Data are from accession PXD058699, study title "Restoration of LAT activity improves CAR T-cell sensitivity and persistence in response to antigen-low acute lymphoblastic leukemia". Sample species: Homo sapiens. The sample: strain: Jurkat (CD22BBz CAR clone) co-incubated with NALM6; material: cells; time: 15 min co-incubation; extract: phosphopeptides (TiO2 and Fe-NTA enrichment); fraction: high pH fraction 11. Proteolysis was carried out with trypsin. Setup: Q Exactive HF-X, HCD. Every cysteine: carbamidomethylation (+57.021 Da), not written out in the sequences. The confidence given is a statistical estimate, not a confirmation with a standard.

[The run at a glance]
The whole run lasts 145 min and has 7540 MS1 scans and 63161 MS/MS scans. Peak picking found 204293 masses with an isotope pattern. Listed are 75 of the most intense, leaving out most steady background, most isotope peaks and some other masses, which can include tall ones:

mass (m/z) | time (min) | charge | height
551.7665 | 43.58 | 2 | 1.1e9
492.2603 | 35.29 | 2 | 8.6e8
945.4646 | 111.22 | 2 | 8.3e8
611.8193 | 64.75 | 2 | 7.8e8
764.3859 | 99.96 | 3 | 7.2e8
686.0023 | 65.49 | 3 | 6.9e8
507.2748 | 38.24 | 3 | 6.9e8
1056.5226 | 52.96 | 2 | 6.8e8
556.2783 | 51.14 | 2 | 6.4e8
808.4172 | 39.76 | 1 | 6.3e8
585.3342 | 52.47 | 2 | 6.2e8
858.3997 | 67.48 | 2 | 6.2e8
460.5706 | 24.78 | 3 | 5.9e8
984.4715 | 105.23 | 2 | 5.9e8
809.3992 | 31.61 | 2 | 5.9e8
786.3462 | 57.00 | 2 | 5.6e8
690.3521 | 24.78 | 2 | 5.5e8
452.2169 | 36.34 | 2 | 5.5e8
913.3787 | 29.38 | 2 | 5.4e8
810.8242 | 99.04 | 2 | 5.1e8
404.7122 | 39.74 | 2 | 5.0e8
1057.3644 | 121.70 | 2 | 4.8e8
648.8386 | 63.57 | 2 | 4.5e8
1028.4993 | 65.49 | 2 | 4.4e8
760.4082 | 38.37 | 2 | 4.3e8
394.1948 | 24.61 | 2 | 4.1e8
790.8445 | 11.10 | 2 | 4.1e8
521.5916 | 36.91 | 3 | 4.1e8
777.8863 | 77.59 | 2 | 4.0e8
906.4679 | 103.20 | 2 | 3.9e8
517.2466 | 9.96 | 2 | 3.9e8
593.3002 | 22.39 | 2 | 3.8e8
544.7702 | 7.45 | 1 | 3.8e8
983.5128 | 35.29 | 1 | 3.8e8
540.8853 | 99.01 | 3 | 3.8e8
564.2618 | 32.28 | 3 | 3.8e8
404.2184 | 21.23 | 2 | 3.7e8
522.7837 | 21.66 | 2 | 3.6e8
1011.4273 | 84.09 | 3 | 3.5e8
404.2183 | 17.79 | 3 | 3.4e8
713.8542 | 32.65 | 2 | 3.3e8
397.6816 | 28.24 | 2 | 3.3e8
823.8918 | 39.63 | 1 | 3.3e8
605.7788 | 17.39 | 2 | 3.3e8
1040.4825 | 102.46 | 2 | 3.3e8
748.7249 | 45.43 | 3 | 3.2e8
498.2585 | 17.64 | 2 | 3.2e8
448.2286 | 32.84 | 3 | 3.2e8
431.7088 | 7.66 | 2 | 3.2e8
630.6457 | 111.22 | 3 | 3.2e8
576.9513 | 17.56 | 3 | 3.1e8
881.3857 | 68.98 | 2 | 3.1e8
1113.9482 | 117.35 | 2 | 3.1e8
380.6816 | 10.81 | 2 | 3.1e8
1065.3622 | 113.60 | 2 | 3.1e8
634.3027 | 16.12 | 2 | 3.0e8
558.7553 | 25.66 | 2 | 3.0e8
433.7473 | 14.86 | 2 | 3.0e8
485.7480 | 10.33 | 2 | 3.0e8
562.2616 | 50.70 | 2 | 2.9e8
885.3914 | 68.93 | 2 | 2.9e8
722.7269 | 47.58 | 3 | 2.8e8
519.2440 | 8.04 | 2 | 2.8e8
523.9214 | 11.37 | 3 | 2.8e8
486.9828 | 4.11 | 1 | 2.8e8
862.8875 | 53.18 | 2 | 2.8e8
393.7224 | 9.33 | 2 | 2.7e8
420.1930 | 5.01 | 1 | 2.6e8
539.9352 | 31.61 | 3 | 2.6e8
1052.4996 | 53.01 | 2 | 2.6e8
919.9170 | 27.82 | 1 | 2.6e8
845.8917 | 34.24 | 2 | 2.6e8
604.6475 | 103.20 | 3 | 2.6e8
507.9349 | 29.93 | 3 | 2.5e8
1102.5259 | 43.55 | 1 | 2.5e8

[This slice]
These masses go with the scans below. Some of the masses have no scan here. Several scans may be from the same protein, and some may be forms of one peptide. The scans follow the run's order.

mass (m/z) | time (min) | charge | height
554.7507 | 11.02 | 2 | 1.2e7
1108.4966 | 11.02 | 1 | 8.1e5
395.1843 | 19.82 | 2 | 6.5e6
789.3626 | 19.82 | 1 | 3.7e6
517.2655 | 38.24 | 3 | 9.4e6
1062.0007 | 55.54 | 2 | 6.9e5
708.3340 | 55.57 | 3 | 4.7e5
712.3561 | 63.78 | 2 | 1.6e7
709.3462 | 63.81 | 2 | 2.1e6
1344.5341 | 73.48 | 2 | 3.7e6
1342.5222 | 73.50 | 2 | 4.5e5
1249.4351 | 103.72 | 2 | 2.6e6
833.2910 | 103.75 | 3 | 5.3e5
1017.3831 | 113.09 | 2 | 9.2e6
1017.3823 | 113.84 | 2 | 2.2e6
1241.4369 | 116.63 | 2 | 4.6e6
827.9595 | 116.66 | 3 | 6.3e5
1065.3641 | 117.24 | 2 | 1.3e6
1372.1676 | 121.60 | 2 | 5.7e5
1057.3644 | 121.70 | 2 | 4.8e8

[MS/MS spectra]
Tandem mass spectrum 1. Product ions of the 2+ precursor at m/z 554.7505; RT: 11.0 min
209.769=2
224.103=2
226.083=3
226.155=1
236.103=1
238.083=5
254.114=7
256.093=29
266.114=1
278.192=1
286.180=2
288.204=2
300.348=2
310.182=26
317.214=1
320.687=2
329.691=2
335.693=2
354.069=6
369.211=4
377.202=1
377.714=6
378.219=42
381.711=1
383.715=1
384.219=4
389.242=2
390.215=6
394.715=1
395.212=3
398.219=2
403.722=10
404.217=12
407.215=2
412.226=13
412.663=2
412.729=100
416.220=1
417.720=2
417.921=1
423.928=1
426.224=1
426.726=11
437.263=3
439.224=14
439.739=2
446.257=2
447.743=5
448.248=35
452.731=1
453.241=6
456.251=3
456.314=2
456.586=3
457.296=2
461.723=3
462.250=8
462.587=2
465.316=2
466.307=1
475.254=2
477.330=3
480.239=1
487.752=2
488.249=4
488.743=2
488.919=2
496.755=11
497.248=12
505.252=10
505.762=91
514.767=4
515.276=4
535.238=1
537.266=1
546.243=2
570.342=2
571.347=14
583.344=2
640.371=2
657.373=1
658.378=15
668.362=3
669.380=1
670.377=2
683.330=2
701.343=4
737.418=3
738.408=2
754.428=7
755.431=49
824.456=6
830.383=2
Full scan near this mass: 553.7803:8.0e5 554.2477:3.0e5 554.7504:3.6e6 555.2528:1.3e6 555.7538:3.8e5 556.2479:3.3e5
ID: DAS(ph)PSK(+4)EER(+6) (99%)
Interpreted peaks: {"256.09": "b3-H3PO4+", "286.18": "y4++", "310.18": "y2+", "317.21": "int PSK(+4)", "320.69": "y5-H2O++", "329.69": "y5++", "354.07": "b3+", "369.21": "y6-H2O++", "378.22": "y6++", "412.73": "y7-H3PO4++", "439.22": "y3+", "446.26": "int PSK(+4)E", "448.25": "y8-H3PO4++", "461.72": "y7++", "505.76": "precursor-H3PO4++", "546.24": "precursor-NH3++", "571.35": "y4+", "640.37": "y5-H2O+", "658.38": "y5+", "701.34": "b7-H3PO4+", "737.42": "y6-H2O+", "738.41": "y6-NH3+", "755.43": "y6+", "824.46": "y7-H3PO4+", "830.38": "b8-H3PO4+"}

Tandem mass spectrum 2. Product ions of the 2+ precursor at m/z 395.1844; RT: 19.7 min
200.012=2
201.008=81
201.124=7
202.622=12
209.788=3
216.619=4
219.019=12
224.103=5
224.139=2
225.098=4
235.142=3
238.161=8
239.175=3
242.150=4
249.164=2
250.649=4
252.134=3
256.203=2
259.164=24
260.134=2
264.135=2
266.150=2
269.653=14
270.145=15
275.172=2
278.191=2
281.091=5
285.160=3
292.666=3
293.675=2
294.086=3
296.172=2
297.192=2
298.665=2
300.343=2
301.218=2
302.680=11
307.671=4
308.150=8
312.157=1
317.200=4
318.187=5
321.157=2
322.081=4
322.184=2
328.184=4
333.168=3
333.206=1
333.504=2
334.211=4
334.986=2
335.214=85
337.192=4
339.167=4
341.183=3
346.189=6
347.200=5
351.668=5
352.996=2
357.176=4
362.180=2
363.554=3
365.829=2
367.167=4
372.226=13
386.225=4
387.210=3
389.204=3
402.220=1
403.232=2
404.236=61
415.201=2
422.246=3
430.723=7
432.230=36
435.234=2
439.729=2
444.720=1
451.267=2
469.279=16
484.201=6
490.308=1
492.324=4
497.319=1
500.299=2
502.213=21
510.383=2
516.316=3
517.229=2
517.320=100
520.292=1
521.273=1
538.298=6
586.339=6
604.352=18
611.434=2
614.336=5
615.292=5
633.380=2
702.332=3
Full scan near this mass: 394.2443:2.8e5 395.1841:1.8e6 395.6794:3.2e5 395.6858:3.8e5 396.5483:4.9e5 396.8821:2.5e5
ID: SSLS(ph)PGR(+6) (99%)
Interpreted peaks: {"201.12": "int SL", "202.62": "y4-H3PO4++", "238.16": "y2+", "259.16": "y5-H3PO4++", "270.15": "b3-H2O+", "281.09": "int LS(ph)", "302.68": "y6-H3PO4++", "308.15": "y5++", "318.19": "y3-NH3+", "322.08": "int S(ph)PG", "335.21": "y3+", "351.67": "y6++", "357.18": "b4-H3PO4+", "404.24": "y4-H3PO4+", "484.20": "y4-H2O+", "502.21": "y4+", "517.32": "y5-H3PO4+", "604.35": "y6-H3PO4+", "615.29": "y5+", "702.33": "y6+"}

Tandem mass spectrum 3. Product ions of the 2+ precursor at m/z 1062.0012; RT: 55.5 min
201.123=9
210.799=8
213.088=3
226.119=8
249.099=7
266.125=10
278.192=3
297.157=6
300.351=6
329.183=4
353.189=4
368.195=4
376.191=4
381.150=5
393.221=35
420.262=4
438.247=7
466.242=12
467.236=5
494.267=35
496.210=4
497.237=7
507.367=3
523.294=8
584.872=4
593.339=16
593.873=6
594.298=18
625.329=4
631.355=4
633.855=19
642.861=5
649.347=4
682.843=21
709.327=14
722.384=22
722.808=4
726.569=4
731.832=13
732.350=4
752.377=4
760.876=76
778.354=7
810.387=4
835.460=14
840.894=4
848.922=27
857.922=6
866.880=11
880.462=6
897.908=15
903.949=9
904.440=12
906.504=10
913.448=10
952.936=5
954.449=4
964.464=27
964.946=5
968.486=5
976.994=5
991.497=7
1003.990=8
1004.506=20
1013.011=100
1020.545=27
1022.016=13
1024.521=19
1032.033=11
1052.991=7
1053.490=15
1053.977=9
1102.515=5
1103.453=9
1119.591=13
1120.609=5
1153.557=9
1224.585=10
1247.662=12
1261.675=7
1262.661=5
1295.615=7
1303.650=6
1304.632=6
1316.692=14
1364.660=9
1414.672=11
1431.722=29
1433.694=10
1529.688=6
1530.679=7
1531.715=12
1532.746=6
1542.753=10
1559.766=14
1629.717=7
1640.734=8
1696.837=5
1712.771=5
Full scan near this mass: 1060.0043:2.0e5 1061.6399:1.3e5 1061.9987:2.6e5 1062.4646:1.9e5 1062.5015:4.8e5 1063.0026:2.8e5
ID: TVQHQDS(ph)QVNALEVTPDR(+6) (99%)
Interpreted peaks: {"201.12": "b2+", "213.09": "int PD", "266.13": "int QH", "329.18": "b3+", "376.19": "y3-NH3+", "381.15": "int HQD", "393.22": "y3+", "438.25": "a4+", "466.24": "b4+", "494.27": "y4+", "593.34": "y5+", "594.30": "b5+", "709.33": "b6+", "722.38": "y6+", "778.35": "b7-H3PO4+", "835.46": "y7+", "848.92": "y15-H3PO4++", "897.91": "y15++", "906.50": "y8+", "952.94": "y16-H2O++", "1013.01": "precursor-H3PO4++", "1020.55": "y9+", "1052.99": "precursor-H2O++", "1053.49": "precursor-NH3++", "1103.45": "b9+", "1119.59": "y10+", "1247.66": "y11+", "1303.65": "b12-H3PO4+", "1316.69": "y12-H3PO4+", "1414.67": "y12+", "1431.72": "y13-H3PO4+", "1529.69": "y13+", "1530.68": "b13+", "1559.77": "y14-H3PO4+", "1629.72": "b14+", "1640.73": "y14-NH3+", "1696.84": "y15-H3PO4+", "1712.77": "b15-H2O+"}

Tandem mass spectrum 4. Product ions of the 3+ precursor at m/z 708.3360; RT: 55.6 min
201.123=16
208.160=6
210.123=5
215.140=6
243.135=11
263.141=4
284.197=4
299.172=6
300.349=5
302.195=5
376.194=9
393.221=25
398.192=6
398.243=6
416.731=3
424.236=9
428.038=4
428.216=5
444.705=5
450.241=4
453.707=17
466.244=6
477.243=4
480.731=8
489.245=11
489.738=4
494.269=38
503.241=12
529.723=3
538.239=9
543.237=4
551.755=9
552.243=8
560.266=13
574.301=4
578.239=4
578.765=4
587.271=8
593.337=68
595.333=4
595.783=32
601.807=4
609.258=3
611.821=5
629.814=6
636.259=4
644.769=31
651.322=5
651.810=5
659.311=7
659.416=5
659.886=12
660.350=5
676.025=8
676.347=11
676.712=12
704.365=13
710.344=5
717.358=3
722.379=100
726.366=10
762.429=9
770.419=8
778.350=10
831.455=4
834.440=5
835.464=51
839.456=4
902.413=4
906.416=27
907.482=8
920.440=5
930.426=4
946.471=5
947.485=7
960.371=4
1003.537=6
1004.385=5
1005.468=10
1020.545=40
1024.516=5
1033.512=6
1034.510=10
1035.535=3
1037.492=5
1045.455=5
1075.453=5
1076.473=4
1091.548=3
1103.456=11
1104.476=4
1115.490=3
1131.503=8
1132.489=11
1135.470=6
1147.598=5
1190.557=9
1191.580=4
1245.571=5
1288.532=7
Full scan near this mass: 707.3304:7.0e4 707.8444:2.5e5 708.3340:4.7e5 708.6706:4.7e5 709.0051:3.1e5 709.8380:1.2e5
Same neutral mass as scan 3, in a different charge state and at about the same time. Shared peaks include that scan's b4+, b9+, y3+, y4+, y5+, y6+, y7+ and y9+.
ID: TVQHQDS(ph)QVNALEVTPDR(+6) (98%)
Interpreted peaks: {"201.12": "b2+", "215.14": "int LE-CO", "243.14": "int LE", "299.17": "int NAL", "376.19": "y3-NH3+", "393.22": "y3+", "398.24": "int VNAL", "428.22": "int NALE", "453.71": "b8-H3PO4++", "466.24": "b4+", "477.24": "y4-NH3+", "494.27": "y4+", "503.24": "b9-H3PO4++", "560.27": "b10-H3PO4++", "593.34": "y5+", "595.78": "b11-H3PO4++", "609.26": "b10++", "636.26": "b11-NH3++", "644.77": "b11++", "704.37": "y6-H2O+", "722.38": "y6+", "778.35": "b7-H3PO4+", "835.46": "y7+", "906.42": "b8-H3PO4+", "1004.39": "b8+", "1005.47": "b9-H3PO4+", "1020.55": "y9+", "1075.45": "a9+", "1103.46": "b9+", "1190.56": "b11-H3PO4+", "1288.53": "b11+"}

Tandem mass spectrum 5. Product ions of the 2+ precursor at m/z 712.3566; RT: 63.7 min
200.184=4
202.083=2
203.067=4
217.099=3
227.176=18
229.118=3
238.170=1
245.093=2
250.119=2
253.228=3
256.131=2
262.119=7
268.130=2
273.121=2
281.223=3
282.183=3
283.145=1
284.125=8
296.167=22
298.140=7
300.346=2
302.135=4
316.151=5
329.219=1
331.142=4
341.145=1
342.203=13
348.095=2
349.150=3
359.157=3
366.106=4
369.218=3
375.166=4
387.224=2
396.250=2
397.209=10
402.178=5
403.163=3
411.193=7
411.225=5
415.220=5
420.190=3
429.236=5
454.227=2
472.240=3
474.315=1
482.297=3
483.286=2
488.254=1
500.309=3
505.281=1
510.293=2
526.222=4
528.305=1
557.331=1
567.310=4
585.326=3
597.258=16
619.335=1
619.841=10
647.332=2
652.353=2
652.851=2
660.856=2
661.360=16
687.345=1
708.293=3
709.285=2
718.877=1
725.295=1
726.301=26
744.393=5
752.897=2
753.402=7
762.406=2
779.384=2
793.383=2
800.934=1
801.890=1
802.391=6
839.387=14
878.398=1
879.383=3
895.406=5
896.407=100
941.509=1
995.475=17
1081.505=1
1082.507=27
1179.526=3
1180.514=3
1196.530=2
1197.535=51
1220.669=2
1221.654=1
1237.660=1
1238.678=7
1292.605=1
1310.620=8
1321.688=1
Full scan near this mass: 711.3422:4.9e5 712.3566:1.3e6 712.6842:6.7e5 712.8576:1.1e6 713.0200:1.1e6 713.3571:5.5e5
ID: ILDSVGIEADDDR(+6) (99%)
Interpreted peaks: {"203.07": "int DS", "227.18": "b2+", "229.12": "int LD", "284.13": "int DSV-H2O", "296.17": "y2+", "298.14": "int LDS-H2O", "302.14": "int DSV", "316.15": "int LDS", "342.20": "b3+", "359.16": "int DSVG", "411.19": "y3+", "411.23": "b4-H2O+", "415.22": "int LDSV", "429.24": "b4+", "500.31": "a5+", "510.29": "b5-H2O+", "526.22": "y4+", "528.31": "b5+", "557.33": "a6+", "567.31": "b6-H2O+", "585.33": "b6+", "597.26": "y5+", "708.29": "y6-H2O+", "726.30": "y6+", "839.39": "y7+", "878.40": "y8-H2O+", "879.38": "y8-NH3+", "896.41": "y8+", "995.48": "y9+", "1082.51": "y10+", "1179.53": "y11-H2O+", "1180.51": "y11-NH3+", "1197.54": "y11+", "1292.61": "y12-H2O+", "1310.62": "y12+"}

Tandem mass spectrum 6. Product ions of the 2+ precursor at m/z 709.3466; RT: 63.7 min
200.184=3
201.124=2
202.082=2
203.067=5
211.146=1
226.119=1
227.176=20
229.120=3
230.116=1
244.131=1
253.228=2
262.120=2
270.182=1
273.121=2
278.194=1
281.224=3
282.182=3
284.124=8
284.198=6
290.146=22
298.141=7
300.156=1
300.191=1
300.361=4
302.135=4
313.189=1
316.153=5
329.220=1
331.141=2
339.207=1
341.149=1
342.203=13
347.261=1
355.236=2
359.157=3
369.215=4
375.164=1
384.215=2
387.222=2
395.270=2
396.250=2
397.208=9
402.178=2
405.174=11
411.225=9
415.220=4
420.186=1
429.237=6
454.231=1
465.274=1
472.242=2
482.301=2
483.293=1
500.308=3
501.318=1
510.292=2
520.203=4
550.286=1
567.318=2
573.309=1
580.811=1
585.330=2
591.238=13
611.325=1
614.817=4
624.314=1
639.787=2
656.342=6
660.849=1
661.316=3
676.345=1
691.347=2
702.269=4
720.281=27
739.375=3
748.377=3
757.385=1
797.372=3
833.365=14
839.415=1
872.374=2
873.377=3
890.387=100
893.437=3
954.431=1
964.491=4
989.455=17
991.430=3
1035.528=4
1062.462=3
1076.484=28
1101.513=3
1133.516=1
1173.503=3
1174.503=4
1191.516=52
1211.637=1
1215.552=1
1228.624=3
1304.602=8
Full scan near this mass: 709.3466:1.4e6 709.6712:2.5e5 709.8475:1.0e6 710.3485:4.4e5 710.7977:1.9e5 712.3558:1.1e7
Relative to scan 5, the neutral mass is about 6.02 Da lighter. The peaks in common include scan 5's b2+, b3+, b4+ and b6+. Shifted by that mass: that scan's y2+ to 290.15, y3+ to 405.17, y4+ to 520.20, y5+ to 591.24, y6+ to 720.28.
ID: ILDSVGIEADDDR (99%)
Interpreted peaks: {"201.12": "int LD-CO", "203.07": "int DS", "226.12": "int SVG-H2O", "227.18": "b2+", "229.12": "int LD", "244.13": "int SVG", "270.18": "int VGI", "273.12": "y2-NH3+", "284.12": "int DSV-H2O", "290.15": "y2+", "298.14": "int LDS-H2O", "300.16": "int GIE", "302.14": "int DSV", "316.15": "int LDS", "342.20": "b3+", "359.16": "int DSVG", "405.17": "y3+", "411.23": "b4-H2O+", "415.22": "int LDSV", "429.24": "b4+", "510.29": "b5-H2O+", "520.20": "y4+", "567.32": "b6-H2O+", "585.33": "b6+", "591.24": "y5+", "702.27": "y6-H2O+", "720.28": "y6+", "833.37": "y7+", "872.37": "y8-H2O+", "890.39": "y8+", "989.46": "y9+", "1076.48": "y10+", "1173.50": "y11-H2O+", "1174.50": "y11-H2O+ isotope", "1191.52": "y11+", "1304.60": "y12+"}

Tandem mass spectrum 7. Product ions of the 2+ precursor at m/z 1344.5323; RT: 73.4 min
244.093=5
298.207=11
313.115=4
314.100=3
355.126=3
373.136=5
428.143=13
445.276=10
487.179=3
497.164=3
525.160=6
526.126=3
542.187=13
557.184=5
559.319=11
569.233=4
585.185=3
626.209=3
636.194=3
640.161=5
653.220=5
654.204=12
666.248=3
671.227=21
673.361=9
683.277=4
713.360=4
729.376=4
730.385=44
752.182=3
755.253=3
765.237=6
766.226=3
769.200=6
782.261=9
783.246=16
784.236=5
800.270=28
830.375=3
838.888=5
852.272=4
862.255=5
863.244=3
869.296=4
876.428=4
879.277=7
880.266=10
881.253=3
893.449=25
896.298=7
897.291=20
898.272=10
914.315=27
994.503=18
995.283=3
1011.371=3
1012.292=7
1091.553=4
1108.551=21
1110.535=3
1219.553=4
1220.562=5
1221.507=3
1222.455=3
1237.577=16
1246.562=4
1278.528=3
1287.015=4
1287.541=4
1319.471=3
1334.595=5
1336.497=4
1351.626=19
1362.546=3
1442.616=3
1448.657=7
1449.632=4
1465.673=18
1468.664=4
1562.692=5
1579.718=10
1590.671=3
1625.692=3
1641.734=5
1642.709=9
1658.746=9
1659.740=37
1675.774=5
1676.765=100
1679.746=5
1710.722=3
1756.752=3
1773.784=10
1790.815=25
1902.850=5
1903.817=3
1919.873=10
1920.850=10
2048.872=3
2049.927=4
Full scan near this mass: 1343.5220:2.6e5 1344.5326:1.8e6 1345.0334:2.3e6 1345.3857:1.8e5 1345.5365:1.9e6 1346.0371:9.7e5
ID: NT(ph)DDNEENPNNNENTYGNNFFK(+4) (99%)
Interpreted peaks: {"244.09": "int NE", "298.21": "y2+", "313.12": "b3-H3PO4+", "355.13": "int NEE-H2O", "373.14": "int NEE", "428.14": "b4-H3PO4+", "445.28": "y3+", "487.18": "int NEEN", "526.13": "b4+", "542.19": "b5-H3PO4+", "559.32": "y4+", "569.23": "int PNNNE", "640.16": "b5+", "671.23": "b6-H3PO4+", "673.36": "y5+", "683.28": "int PNNNEN", "713.36": "y6-NH3+", "730.39": "y6+", "752.18": "b6-NH3+", "769.20": "b6+", "800.27": "b7-H3PO4+", "830.38": "y14-NH3++", "838.89": "y14++", "876.43": "y7-NH3+", "893.45": "y7+", "914.32": "b8-H3PO4+", "994.50": "y8+", "1011.37": "b9-H3PO4+", "1012.29": "b8+", "1108.55": "y9+", "1219.55": "y10-H2O+", "1220.56": "y10-NH3+", "1237.58": "y10+", "1334.60": "y11-NH3+", "1351.63": "y11+", "1448.66": "y12-NH3+", "1465.67": "y12+", "1562.69": "y13-NH3+", "1579.72": "y13+", "1658.75": "y14-H2O+", "1659.74": "y14-NH3+", "1676.77": "y14+", "1773.78": "y15-NH3+", "1790.82": "y15+", "1902.85": "y16-NH3+", "1919.87": "y16+", "2048.87": "y17+"}

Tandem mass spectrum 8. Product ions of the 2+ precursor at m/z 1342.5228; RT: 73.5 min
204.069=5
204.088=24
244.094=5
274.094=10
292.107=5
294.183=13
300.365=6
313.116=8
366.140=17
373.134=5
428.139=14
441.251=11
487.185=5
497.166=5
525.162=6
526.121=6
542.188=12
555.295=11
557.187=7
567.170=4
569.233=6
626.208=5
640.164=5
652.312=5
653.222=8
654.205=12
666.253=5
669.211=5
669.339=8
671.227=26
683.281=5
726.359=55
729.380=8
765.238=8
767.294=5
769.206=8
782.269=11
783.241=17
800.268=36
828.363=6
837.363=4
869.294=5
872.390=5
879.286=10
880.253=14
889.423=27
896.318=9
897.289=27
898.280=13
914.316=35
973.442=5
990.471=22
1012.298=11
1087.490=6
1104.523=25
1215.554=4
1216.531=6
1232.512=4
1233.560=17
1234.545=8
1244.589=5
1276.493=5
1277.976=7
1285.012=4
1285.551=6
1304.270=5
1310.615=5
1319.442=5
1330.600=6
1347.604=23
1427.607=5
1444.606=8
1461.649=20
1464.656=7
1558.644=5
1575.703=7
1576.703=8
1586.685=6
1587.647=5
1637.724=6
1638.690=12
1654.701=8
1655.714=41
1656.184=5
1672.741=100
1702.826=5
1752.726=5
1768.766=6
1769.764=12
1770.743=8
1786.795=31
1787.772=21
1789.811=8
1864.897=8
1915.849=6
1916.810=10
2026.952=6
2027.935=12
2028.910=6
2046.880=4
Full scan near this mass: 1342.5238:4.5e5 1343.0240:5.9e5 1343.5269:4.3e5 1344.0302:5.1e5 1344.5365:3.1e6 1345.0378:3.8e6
Against scan 7, the neutral mass is about 4.02 Da lighter. Recurring here: scan 7's b4+, b5+, b6+ and b8+. Shifted by that mass: that scan's y2+ to 294.18, y3+ to 441.25, y4+ to 555.30, y5+ to 669.34, y6+ to 726.36.
ID: NT(ph)DDNEENPNNNENTYGNNFFK (99%)
Interpreted peaks: {"244.09": "int NE", "294.18": "y2+", "313.12": "b3-H3PO4+", "373.13": "int NEE", "428.14": "b4-H3PO4+", "441.25": "y3+", "526.12": "b4+", "542.19": "b5-H3PO4+", "555.30": "y4+", "569.23": "int PNNNE", "640.16": "b5+", "652.31": "y5-NH3+", "669.34": "y5+", "671.23": "b6-H3PO4+", "683.28": "int PNNNEN", "726.36": "y6+", "769.21": "b6+", "800.27": "b7-H3PO4+", "828.36": "y14-NH3++", "872.39": "y7-NH3+", "889.42": "y7+", "914.32": "b8-H3PO4+", "973.44": "y8-NH3+", "990.47": "y8+", "1012.30": "b8+", "1087.49": "y9-NH3+", "1104.52": "y9+", "1215.55": "y10-H2O+", "1216.53": "y10-NH3+", "1233.56": "y10+", "1276.49": "y21-H2O++", "1347.60": "y11+", "1461.65": "y12+", "1575.70": "y13+", "1576.70": "y13+ isotope", "1655.71": "y14-NH3+", "1672.74": "y14+", "1768.77": "y15-H2O+", "1769.76": "y15-NH3+", "1786.80": "y15+"}

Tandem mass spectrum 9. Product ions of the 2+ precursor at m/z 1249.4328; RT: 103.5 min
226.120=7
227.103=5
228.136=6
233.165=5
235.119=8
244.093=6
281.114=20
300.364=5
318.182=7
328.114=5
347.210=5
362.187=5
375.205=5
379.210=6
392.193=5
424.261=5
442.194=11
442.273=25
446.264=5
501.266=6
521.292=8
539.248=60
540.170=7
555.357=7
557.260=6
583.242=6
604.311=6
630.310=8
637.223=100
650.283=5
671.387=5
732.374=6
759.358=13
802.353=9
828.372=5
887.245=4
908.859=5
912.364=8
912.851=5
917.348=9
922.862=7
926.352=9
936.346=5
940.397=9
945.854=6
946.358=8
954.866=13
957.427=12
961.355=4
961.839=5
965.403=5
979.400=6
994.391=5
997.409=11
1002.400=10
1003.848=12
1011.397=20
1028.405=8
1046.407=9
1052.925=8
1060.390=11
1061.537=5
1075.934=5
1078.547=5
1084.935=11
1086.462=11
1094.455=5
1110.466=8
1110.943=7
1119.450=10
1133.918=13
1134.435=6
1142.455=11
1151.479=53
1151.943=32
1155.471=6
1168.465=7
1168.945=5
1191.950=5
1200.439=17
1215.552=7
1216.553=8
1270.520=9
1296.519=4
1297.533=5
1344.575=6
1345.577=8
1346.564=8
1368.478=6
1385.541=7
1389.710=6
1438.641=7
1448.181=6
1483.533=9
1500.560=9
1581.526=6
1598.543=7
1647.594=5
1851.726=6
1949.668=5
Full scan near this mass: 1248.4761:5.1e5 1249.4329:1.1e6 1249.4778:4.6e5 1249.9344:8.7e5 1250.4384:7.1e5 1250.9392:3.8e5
ID: DEKKEES(ph)EES(ph)DDDM(ox)GFGLFD (99%)
Interpreted peaks: {"281.11": "y2+", "501.27": "b4+", "630.31": "b5+", "759.36": "b6+", "802.35": "y7+", "828.37": "b7-H3PO4+", "926.35": "b7+", "957.43": "b8-H3PO4+", "1003.85": "b17-H3PO4++", "1060.39": "b18-H3PO4++", "1086.46": "b9-H3PO4+", "1133.92": "b19-H3PO4++", "1200.44": "precursor-H3PO4++", "1368.48": "b11-H3PO4+", "1483.53": "b12-H3PO4+", "1598.54": "b13-H3PO4+", "1949.67": "b16-H3PO4+"}

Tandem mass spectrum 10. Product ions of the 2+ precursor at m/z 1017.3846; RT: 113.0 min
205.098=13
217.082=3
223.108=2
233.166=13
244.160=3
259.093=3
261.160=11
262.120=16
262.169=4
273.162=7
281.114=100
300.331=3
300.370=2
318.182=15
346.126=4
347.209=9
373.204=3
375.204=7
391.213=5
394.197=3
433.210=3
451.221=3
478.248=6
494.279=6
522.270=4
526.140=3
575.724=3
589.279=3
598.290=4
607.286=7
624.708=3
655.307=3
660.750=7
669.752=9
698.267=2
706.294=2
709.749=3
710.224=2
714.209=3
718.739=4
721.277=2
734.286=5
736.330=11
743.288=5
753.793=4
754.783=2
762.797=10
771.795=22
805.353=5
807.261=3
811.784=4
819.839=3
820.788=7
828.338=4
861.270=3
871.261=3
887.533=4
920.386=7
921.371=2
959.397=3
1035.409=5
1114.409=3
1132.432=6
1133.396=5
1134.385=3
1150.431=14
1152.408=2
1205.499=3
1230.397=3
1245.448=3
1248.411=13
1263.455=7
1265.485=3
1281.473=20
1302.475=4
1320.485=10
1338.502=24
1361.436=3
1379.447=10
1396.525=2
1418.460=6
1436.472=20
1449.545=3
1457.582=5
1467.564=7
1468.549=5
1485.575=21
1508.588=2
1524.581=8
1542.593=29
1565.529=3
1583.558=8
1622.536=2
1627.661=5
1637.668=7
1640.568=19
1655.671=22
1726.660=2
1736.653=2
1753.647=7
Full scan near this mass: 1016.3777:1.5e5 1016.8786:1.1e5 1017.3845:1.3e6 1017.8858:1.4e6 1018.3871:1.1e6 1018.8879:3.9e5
ID: K(+4)EESEES(ph)DDDMGFGLFD (99%)
Interpreted peaks: {"205.10": "int GF", "217.08": "int ES", "233.17": "int LF-CO", "244.16": "b2-H2O+", "259.09": "int EE", "261.16": "int LF", "262.12": "int GFG", "262.17": "b2+", "281.11": "y2+", "318.18": "int FGL", "346.13": "int EES", "373.20": "b3-H2O+", "375.20": "int GFGL", "391.21": "b3+", "394.20": "y3+", "433.21": "y4-H2O+", "451.22": "y4+", "478.25": "b4+", "575.72": "b10-H3PO4++", "589.28": "b5-H2O+", "598.29": "y5+", "607.29": "b5+", "624.71": "b10++", "655.31": "y6+", "669.75": "b12-H3PO4++", "710.22": "b12-NH3++", "718.74": "b12++", "736.33": "b6+", "743.29": "b13-H3PO4++", "771.80": "b14-H3PO4++", "805.35": "b7-H3PO4+", "811.78": "b14-H2O++", "820.79": "b14++", "828.34": "b15-H3PO4++", "920.39": "b8-H3PO4+", "1035.41": "b9-H3PO4+", "1133.40": "b9+", "1150.43": "b10-H3PO4+", "1230.40": "b10-H2O+", "1248.41": "b10+", "1281.47": "b11-H3PO4+", "1338.50": "b12-H3PO4+", "1361.44": "b11-H2O+", "1379.45": "b11+", "1418.46": "b12-H2O+", "1436.47": "b12+", "1485.58": "b13-H3PO4+", "1542.59": "b14-H3PO4+", "1565.53": "b13-H2O+", "1583.56": "b13+", "1622.54": "b14-H2O+", "1640.57": "b14+", "1655.67": "b15-H3PO4+", "1753.65": "b15+"}

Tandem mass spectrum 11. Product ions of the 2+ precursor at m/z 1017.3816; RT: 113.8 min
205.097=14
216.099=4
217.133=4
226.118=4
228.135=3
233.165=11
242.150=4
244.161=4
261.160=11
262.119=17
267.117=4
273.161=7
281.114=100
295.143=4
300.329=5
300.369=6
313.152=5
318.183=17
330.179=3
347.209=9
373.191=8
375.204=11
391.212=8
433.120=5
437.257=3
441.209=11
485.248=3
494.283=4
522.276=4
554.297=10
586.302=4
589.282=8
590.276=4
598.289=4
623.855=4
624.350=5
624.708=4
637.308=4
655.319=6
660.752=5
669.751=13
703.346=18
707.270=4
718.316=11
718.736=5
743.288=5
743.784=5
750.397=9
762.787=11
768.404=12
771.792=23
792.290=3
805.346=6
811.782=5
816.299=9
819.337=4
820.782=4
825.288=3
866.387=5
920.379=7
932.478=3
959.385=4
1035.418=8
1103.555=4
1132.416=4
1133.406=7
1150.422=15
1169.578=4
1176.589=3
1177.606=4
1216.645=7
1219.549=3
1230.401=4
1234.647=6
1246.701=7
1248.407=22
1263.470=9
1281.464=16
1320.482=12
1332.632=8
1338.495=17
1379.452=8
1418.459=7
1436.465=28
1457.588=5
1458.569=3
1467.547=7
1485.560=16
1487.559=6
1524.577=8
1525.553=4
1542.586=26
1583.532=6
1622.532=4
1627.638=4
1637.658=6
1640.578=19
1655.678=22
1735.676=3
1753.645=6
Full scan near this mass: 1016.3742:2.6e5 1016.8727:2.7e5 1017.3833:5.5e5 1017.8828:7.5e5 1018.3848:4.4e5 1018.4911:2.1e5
Same precursor as scan 10. A modification may sit on another residue here, which would move the fragments between the two sites. The peaks in common include scan 10's b12++, b13+, b14+, b14++, b15+, y2+, y5+ and y6+.
ID: K(+4)EES(ph)EESDDDMGFGLFD (95%)
Interpreted peaks: {"205.10": "int GF", "233.17": "int LF-CO", "244.16": "b2-H2O+", "261.16": "int LF", "262.12": "int GFG", "281.11": "y2+", "318.18": "int FGL", "375.20": "int GFGL", "391.21": "b3+", "433.12": "int SDDD", "589.28": "b5-H3PO4+", "598.29": "y5+", "624.71": "b10++", "637.31": "y6-H2O+", "655.32": "y6+", "669.75": "b12-H3PO4++", "718.32": "b6-H3PO4+", "718.74": "b12++", "743.29": "b13-H3PO4++", "743.78": "b13-H3PO4++ isotope", "771.79": "b14-H3PO4++", "805.35": "b7-H3PO4+", "811.78": "b14-H2O++", "816.30": "b6+", "820.78": "b14++", "920.38": "b8-H3PO4+", "1035.42": "b9-H3PO4+", "1150.42": "b10-H3PO4+", "1230.40": "b10-H2O+", "1248.41": "b10+", "1281.46": "b11-H3PO4+", "1338.50": "b12-H3PO4+", "1379.45": "b11+", "1418.46": "b12-H2O+", "1436.47": "b12+", "1485.56": "b13-H3PO4+", "1542.59": "b14-H3PO4+", "1583.53": "b13+", "1622.53": "b14-H2O+", "1640.58": "b14+", "1655.68": "b15-H3PO4+", "1753.65": "b15+"}

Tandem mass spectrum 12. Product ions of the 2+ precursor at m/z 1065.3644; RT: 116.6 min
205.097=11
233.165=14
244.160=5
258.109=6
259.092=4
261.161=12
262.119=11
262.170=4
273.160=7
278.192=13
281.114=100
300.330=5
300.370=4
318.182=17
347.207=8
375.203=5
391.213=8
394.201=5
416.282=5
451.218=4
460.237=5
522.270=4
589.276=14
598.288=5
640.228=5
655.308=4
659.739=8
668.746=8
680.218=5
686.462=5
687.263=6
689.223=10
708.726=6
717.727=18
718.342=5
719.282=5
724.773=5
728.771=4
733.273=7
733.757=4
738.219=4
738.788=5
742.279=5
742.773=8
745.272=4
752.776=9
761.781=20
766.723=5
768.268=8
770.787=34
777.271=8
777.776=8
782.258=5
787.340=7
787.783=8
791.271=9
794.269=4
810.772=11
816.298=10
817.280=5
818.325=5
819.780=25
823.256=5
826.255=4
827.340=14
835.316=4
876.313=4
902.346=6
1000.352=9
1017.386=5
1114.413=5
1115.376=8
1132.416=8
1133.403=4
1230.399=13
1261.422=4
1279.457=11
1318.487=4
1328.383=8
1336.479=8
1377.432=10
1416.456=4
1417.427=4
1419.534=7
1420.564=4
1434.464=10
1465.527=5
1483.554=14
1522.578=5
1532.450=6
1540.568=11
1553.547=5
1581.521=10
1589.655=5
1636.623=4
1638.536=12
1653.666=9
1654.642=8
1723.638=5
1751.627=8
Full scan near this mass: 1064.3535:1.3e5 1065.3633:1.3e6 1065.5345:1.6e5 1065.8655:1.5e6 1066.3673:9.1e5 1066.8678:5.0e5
Against scan 10, the neutral mass is about 95.96 Da heavier. The peaks in common include scan 10's b2+, b3+, y2+, y3+, y4+, y5+ and y6+. Shifted by that mass, divided by the ion's charge: that scan's b12+ to 1532.45, b12++ to 766.72.
ID: K(+4)EES(ph)EES(ph)DDDM(ox)GFGLFD (99%)
Interpreted peaks: {"244.16": "b2-H2O+", "262.12": "int GFG", "262.17": "b2+", "281.11": "y2+", "318.18": "int FGL", "375.20": "int GFGL", "391.21": "b3+", "394.20": "y3+", "451.22": "y4+", "460.24": "b4-H3PO4+", "589.28": "b5-H3PO4+", "598.29": "y5+", "655.31": "y6+", "687.26": "b5+", "689.22": "b11-H3PO4++", "717.73": "b12-H3PO4++", "738.22": "b11++", "766.72": "b12++", "791.27": "b13-H3PO4++", "816.30": "b6+", "819.78": "b14-H3PO4++", "876.31": "b15-H3PO4++", "1000.35": "b8-H3PO4+", "1115.38": "b9-H3PO4+", "1230.40": "b10-H3PO4+", "1328.38": "b10+", "1377.43": "b11-H3PO4+", "1434.46": "b12-H3PO4+", "1532.45": "b12+", "1581.52": "b13-H3PO4+", "1638.54": "b14-H3PO4+", "1751.63": "b15-H3PO4+"}

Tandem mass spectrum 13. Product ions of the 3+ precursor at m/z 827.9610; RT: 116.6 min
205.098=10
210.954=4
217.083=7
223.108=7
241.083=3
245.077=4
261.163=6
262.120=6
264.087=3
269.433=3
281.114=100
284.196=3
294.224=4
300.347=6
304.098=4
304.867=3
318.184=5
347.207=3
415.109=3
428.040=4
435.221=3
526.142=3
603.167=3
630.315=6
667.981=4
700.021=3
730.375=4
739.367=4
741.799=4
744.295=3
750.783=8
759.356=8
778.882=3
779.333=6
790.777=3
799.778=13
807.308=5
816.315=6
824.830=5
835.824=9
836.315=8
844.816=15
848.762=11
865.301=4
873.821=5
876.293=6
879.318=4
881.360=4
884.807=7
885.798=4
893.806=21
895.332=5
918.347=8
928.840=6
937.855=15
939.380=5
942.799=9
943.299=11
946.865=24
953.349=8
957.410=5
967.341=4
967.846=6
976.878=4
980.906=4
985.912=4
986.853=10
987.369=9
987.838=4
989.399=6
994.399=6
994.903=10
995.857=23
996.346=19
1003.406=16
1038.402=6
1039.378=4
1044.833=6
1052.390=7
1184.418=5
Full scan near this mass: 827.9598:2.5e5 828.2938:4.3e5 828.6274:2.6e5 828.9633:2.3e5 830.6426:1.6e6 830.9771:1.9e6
Against scan 9, this peptide measures about 15.99 Da lighter. Shared peaks include that scan's b5+, b6+ and y2+.
ID: DEKKEES(ph)EES(ph)DDDMGFGLFD (99%)
Interpreted peaks: {"217.08": "a2+", "245.08": "b2+", "262.12": "int GFG", "281.11": "y2+", "304.10": "int DMG", "318.18": "int FGL", "630.32": "b5+", "759.36": "b6+", "799.78": "b13-H3PO4++", "848.76": "b13++", "865.30": "b14-H3PO4++", "893.81": "b15-H3PO4++", "942.80": "b15++", "943.30": "b15++ isotope", "957.41": "b8-H3PO4+", "967.34": "b16-H3PO4++", "967.85": "b16-H3PO4++ isotope", "995.86": "b17-H3PO4++", "1044.83": "b17++", "1052.39": "b18-H3PO4++", "1184.42": "b9+"}

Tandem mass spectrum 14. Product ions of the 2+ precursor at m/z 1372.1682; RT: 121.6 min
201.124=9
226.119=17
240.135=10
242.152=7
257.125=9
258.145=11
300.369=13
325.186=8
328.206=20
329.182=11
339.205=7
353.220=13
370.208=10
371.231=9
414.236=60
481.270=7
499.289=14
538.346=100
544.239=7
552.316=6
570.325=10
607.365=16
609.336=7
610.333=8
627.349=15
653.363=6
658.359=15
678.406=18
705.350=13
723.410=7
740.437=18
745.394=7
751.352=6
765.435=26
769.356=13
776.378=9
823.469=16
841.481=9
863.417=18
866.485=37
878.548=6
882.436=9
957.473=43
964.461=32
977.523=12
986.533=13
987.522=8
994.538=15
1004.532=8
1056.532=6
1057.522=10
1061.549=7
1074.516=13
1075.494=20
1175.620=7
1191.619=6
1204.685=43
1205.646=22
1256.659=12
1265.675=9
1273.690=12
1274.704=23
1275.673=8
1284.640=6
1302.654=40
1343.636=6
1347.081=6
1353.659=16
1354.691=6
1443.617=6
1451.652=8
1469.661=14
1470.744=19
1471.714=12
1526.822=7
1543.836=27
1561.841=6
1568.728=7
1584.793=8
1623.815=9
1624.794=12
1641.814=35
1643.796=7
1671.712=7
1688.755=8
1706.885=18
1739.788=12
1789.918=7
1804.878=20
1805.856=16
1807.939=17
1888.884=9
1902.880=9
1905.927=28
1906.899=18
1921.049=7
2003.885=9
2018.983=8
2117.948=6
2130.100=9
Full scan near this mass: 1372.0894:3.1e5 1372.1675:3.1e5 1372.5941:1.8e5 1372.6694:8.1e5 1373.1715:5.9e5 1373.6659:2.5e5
ID: AVSLQQLTYGNVS(ph)PIQTSAS(ph)PLFR(+6) (99%)
Interpreted peaks: {"201.12": "int SL", "240.14": "b3-H2O+", "242.15": "int LQ", "257.13": "int QQ", "258.15": "b3+", "328.21": "y2+", "329.18": "int SLQ", "339.21": "int PIQ", "353.22": "b4-H2O+", "370.21": "int LQQ", "371.23": "b4+", "481.27": "b5-H2O+", "499.29": "b5+", "538.35": "y4+", "607.37": "y5-H3PO4+", "609.34": "b6-H2O+", "627.35": "b6+", "678.41": "y6-H3PO4+", "705.35": "y5+", "723.41": "b7-NH3+", "740.44": "b7+", "765.44": "y7-H3PO4+", "776.38": "y6+", "823.47": "b8-H2O+", "841.48": "b8+", "863.42": "y7+", "866.49": "y8-H3PO4+", "964.46": "y8+", "986.53": "b9-H2O+", "987.52": "b9-NH3+", "994.54": "y9-H3PO4+", "1004.53": "b9+", "1061.55": "b10+", "1074.52": "y9-H2O+", "1075.49": "y9-NH3+", "1175.62": "b11+", "1204.69": "y11-H3PO4+", "1256.66": "b12-H2O+", "1284.64": "y11-H2O+", "1302.65": "y11+", "1451.65": "y12-H2O+", "1469.66": "y12+", "1470.74": "y13-H3PO4+", "1568.73": "y13+", "1584.79": "y14-H3PO4+", "1641.81": "y15-H3PO4+", "1739.79": "y15+", "1804.88": "y16-H3PO4+", "1902.88": "y16+", "1905.93": "y17-H3PO4+", "2003.89": "y17+", "2018.98": "y18-H3PO4+"}

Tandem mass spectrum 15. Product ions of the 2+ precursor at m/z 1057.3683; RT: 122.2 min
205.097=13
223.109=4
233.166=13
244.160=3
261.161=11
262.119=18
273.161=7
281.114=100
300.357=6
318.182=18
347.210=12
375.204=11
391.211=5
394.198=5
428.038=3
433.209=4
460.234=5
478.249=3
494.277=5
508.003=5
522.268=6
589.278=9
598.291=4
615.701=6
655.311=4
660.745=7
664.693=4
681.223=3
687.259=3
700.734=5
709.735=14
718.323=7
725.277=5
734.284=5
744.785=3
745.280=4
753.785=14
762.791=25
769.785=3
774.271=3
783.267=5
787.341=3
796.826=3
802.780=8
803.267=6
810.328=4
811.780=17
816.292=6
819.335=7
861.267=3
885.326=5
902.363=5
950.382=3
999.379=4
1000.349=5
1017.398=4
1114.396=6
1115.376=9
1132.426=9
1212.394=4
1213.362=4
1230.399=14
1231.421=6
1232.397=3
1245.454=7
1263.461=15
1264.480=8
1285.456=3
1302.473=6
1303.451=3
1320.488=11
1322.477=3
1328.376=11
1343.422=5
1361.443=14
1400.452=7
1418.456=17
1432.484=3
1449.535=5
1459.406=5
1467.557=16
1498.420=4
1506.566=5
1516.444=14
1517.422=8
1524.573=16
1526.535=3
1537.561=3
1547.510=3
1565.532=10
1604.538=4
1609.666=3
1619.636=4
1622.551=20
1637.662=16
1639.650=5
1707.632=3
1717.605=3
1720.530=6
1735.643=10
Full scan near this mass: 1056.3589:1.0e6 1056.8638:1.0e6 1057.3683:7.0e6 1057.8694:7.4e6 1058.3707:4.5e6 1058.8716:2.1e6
Against scan 10, this peptide measures about 79.97 Da heavier. The peaks in common include scan 10's b3+, y2+, y3+, y5+ and y6+. Shifted by that mass, divided by the ion's charge: that scan's b5+ to 687.26, b6+ to 816.29, b9+ to 1213.36, b10+ to 1328.38, b10++ to 664.69.
ID: K(+4)EES(ph)EES(ph)DDDMGFGLFD (99%)
Interpreted peaks: {"205.10": "int GF", "233.17": "int LF-CO", "244.16": "b2-H2O+", "261.16": "int LF", "262.12": "int GFG", "281.11": "y2+", "318.18": "int FGL", "375.20": "int GFGL", "391.21": "b3+", "394.20": "y3+", "433.21": "y4-H2O+", "460.23": "b4-H3PO4+", "589.28": "b5-H3PO4+", "598.29": "y5+", "615.70": "b10-H3PO4++", "655.31": "y6+", "664.69": "b10++", "681.22": "b11-H3PO4++", "687.26": "b5+", "709.74": "b12-H3PO4++", "718.32": "b6-H3PO4+", "783.27": "b13-H3PO4++", "811.78": "b14-H3PO4++", "816.29": "b6+", "885.33": "b7-H3PO4+", "1000.35": "b8-H3PO4+", "1115.38": "b9-H3PO4+", "1213.36": "b9+", "1230.40": "b10-H3PO4+", "1328.38": "b10+", "1361.44": "b11-H3PO4+", "1418.46": "b12-H3PO4+", "1459.41": "b11+", "1498.42": "b12-H2O+", "1516.44": "b12+", "1565.53": "b13-H3PO4+", "1622.55": "b14-H3PO4+", "1720.53": "b14+", "1735.64": "b15-H3PO4+"}

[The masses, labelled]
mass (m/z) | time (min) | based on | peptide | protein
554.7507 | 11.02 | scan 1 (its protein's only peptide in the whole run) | DAS(ph)PSK(+4)EER(+6) | DDX23 (rests on one peptide)
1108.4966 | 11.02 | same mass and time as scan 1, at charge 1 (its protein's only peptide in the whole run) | DAS(ph)PSK(+4)EER(+6) | DDX23 (rests on one peptide)
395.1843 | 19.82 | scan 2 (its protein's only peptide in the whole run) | SSLS(ph)PGR(+6) | DDX23 (or a close relative) (rests on one peptide)
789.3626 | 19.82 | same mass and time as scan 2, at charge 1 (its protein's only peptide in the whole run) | SSLS(ph)PGR(+6) | DDX23 (or a close relative) (rests on one peptide)
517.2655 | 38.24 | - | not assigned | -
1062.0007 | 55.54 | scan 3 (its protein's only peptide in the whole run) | TVQHQDS(ph)QVNALEVTPDR(+6) | MLST8 (rests on one peptide)
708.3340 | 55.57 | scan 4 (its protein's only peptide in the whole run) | TVQHQDS(ph)QVNALEVTPDR(+6) | MLST8 (rests on one peptide)
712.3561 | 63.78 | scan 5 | ILDSVGIEADDDR(+6) | RPLP2
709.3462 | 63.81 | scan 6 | ILDSVGIEADDDR | RPLP2
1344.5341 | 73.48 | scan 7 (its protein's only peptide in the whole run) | NT(ph)DDNEENPNNNENTYGNNFFK(+4) | TSPYL2 (rests on one peptide)
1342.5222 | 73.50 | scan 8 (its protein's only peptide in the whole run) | NT(ph)DDNEENPNNNENTYGNNFFK | TSPYL2 (rests on one peptide)
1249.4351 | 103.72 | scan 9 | DEKKEES(ph)EES(ph)DDDM(ox)GFGLFD | RPLP2
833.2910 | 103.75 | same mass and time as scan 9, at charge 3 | DEKKEES(ph)EES(ph)DDDM(ox)GFGLFD | RPLP2
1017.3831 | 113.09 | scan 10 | K(+4)EESEES(ph)DDDMGFGLFD | RPLP2 (or a close relative)
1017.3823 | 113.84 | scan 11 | K(+4)EES(ph)EESDDDMGFGLFD | RPLP2 (or a close relative)
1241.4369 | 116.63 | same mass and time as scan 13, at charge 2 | DEKKEES(ph)EES(ph)DDDMGFGLFD | RPLP2
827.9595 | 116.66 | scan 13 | DEKKEES(ph)EES(ph)DDDMGFGLFD | RPLP2
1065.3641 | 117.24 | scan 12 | K(+4)EES(ph)EES(ph)DDDM(ox)GFGLFD | RPLP2 (or a close relative)
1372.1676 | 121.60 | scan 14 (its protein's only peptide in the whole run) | AVSLQQLTYGNVS(ph)PIQTSAS(ph)PLFR(+6) | TENT2 (rests on one peptide)
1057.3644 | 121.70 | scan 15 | K(+4)EES(ph)EES(ph)DDDMGFGLFD | RPLP2 (or a close relative)

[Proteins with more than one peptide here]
- Scans 1 and 2: 2 peptides of Probable ATP-dependent RNA helicase DDX23 (DDX23, Q9BUQ8). These scans cover residues 12-20 and 106-112 of its 820 residues. 1 of the peptides could also come from a close relative.
- Scans 5, 6, 9, 10, 11, 12, 13 and 15: 3 peptides of Large ribosomal subunit protein P2 (RPLP2, P05387). These scans cover residues 26-38 and 96-115 of its 115 residues. 1 of the peptides could also come from a close relative.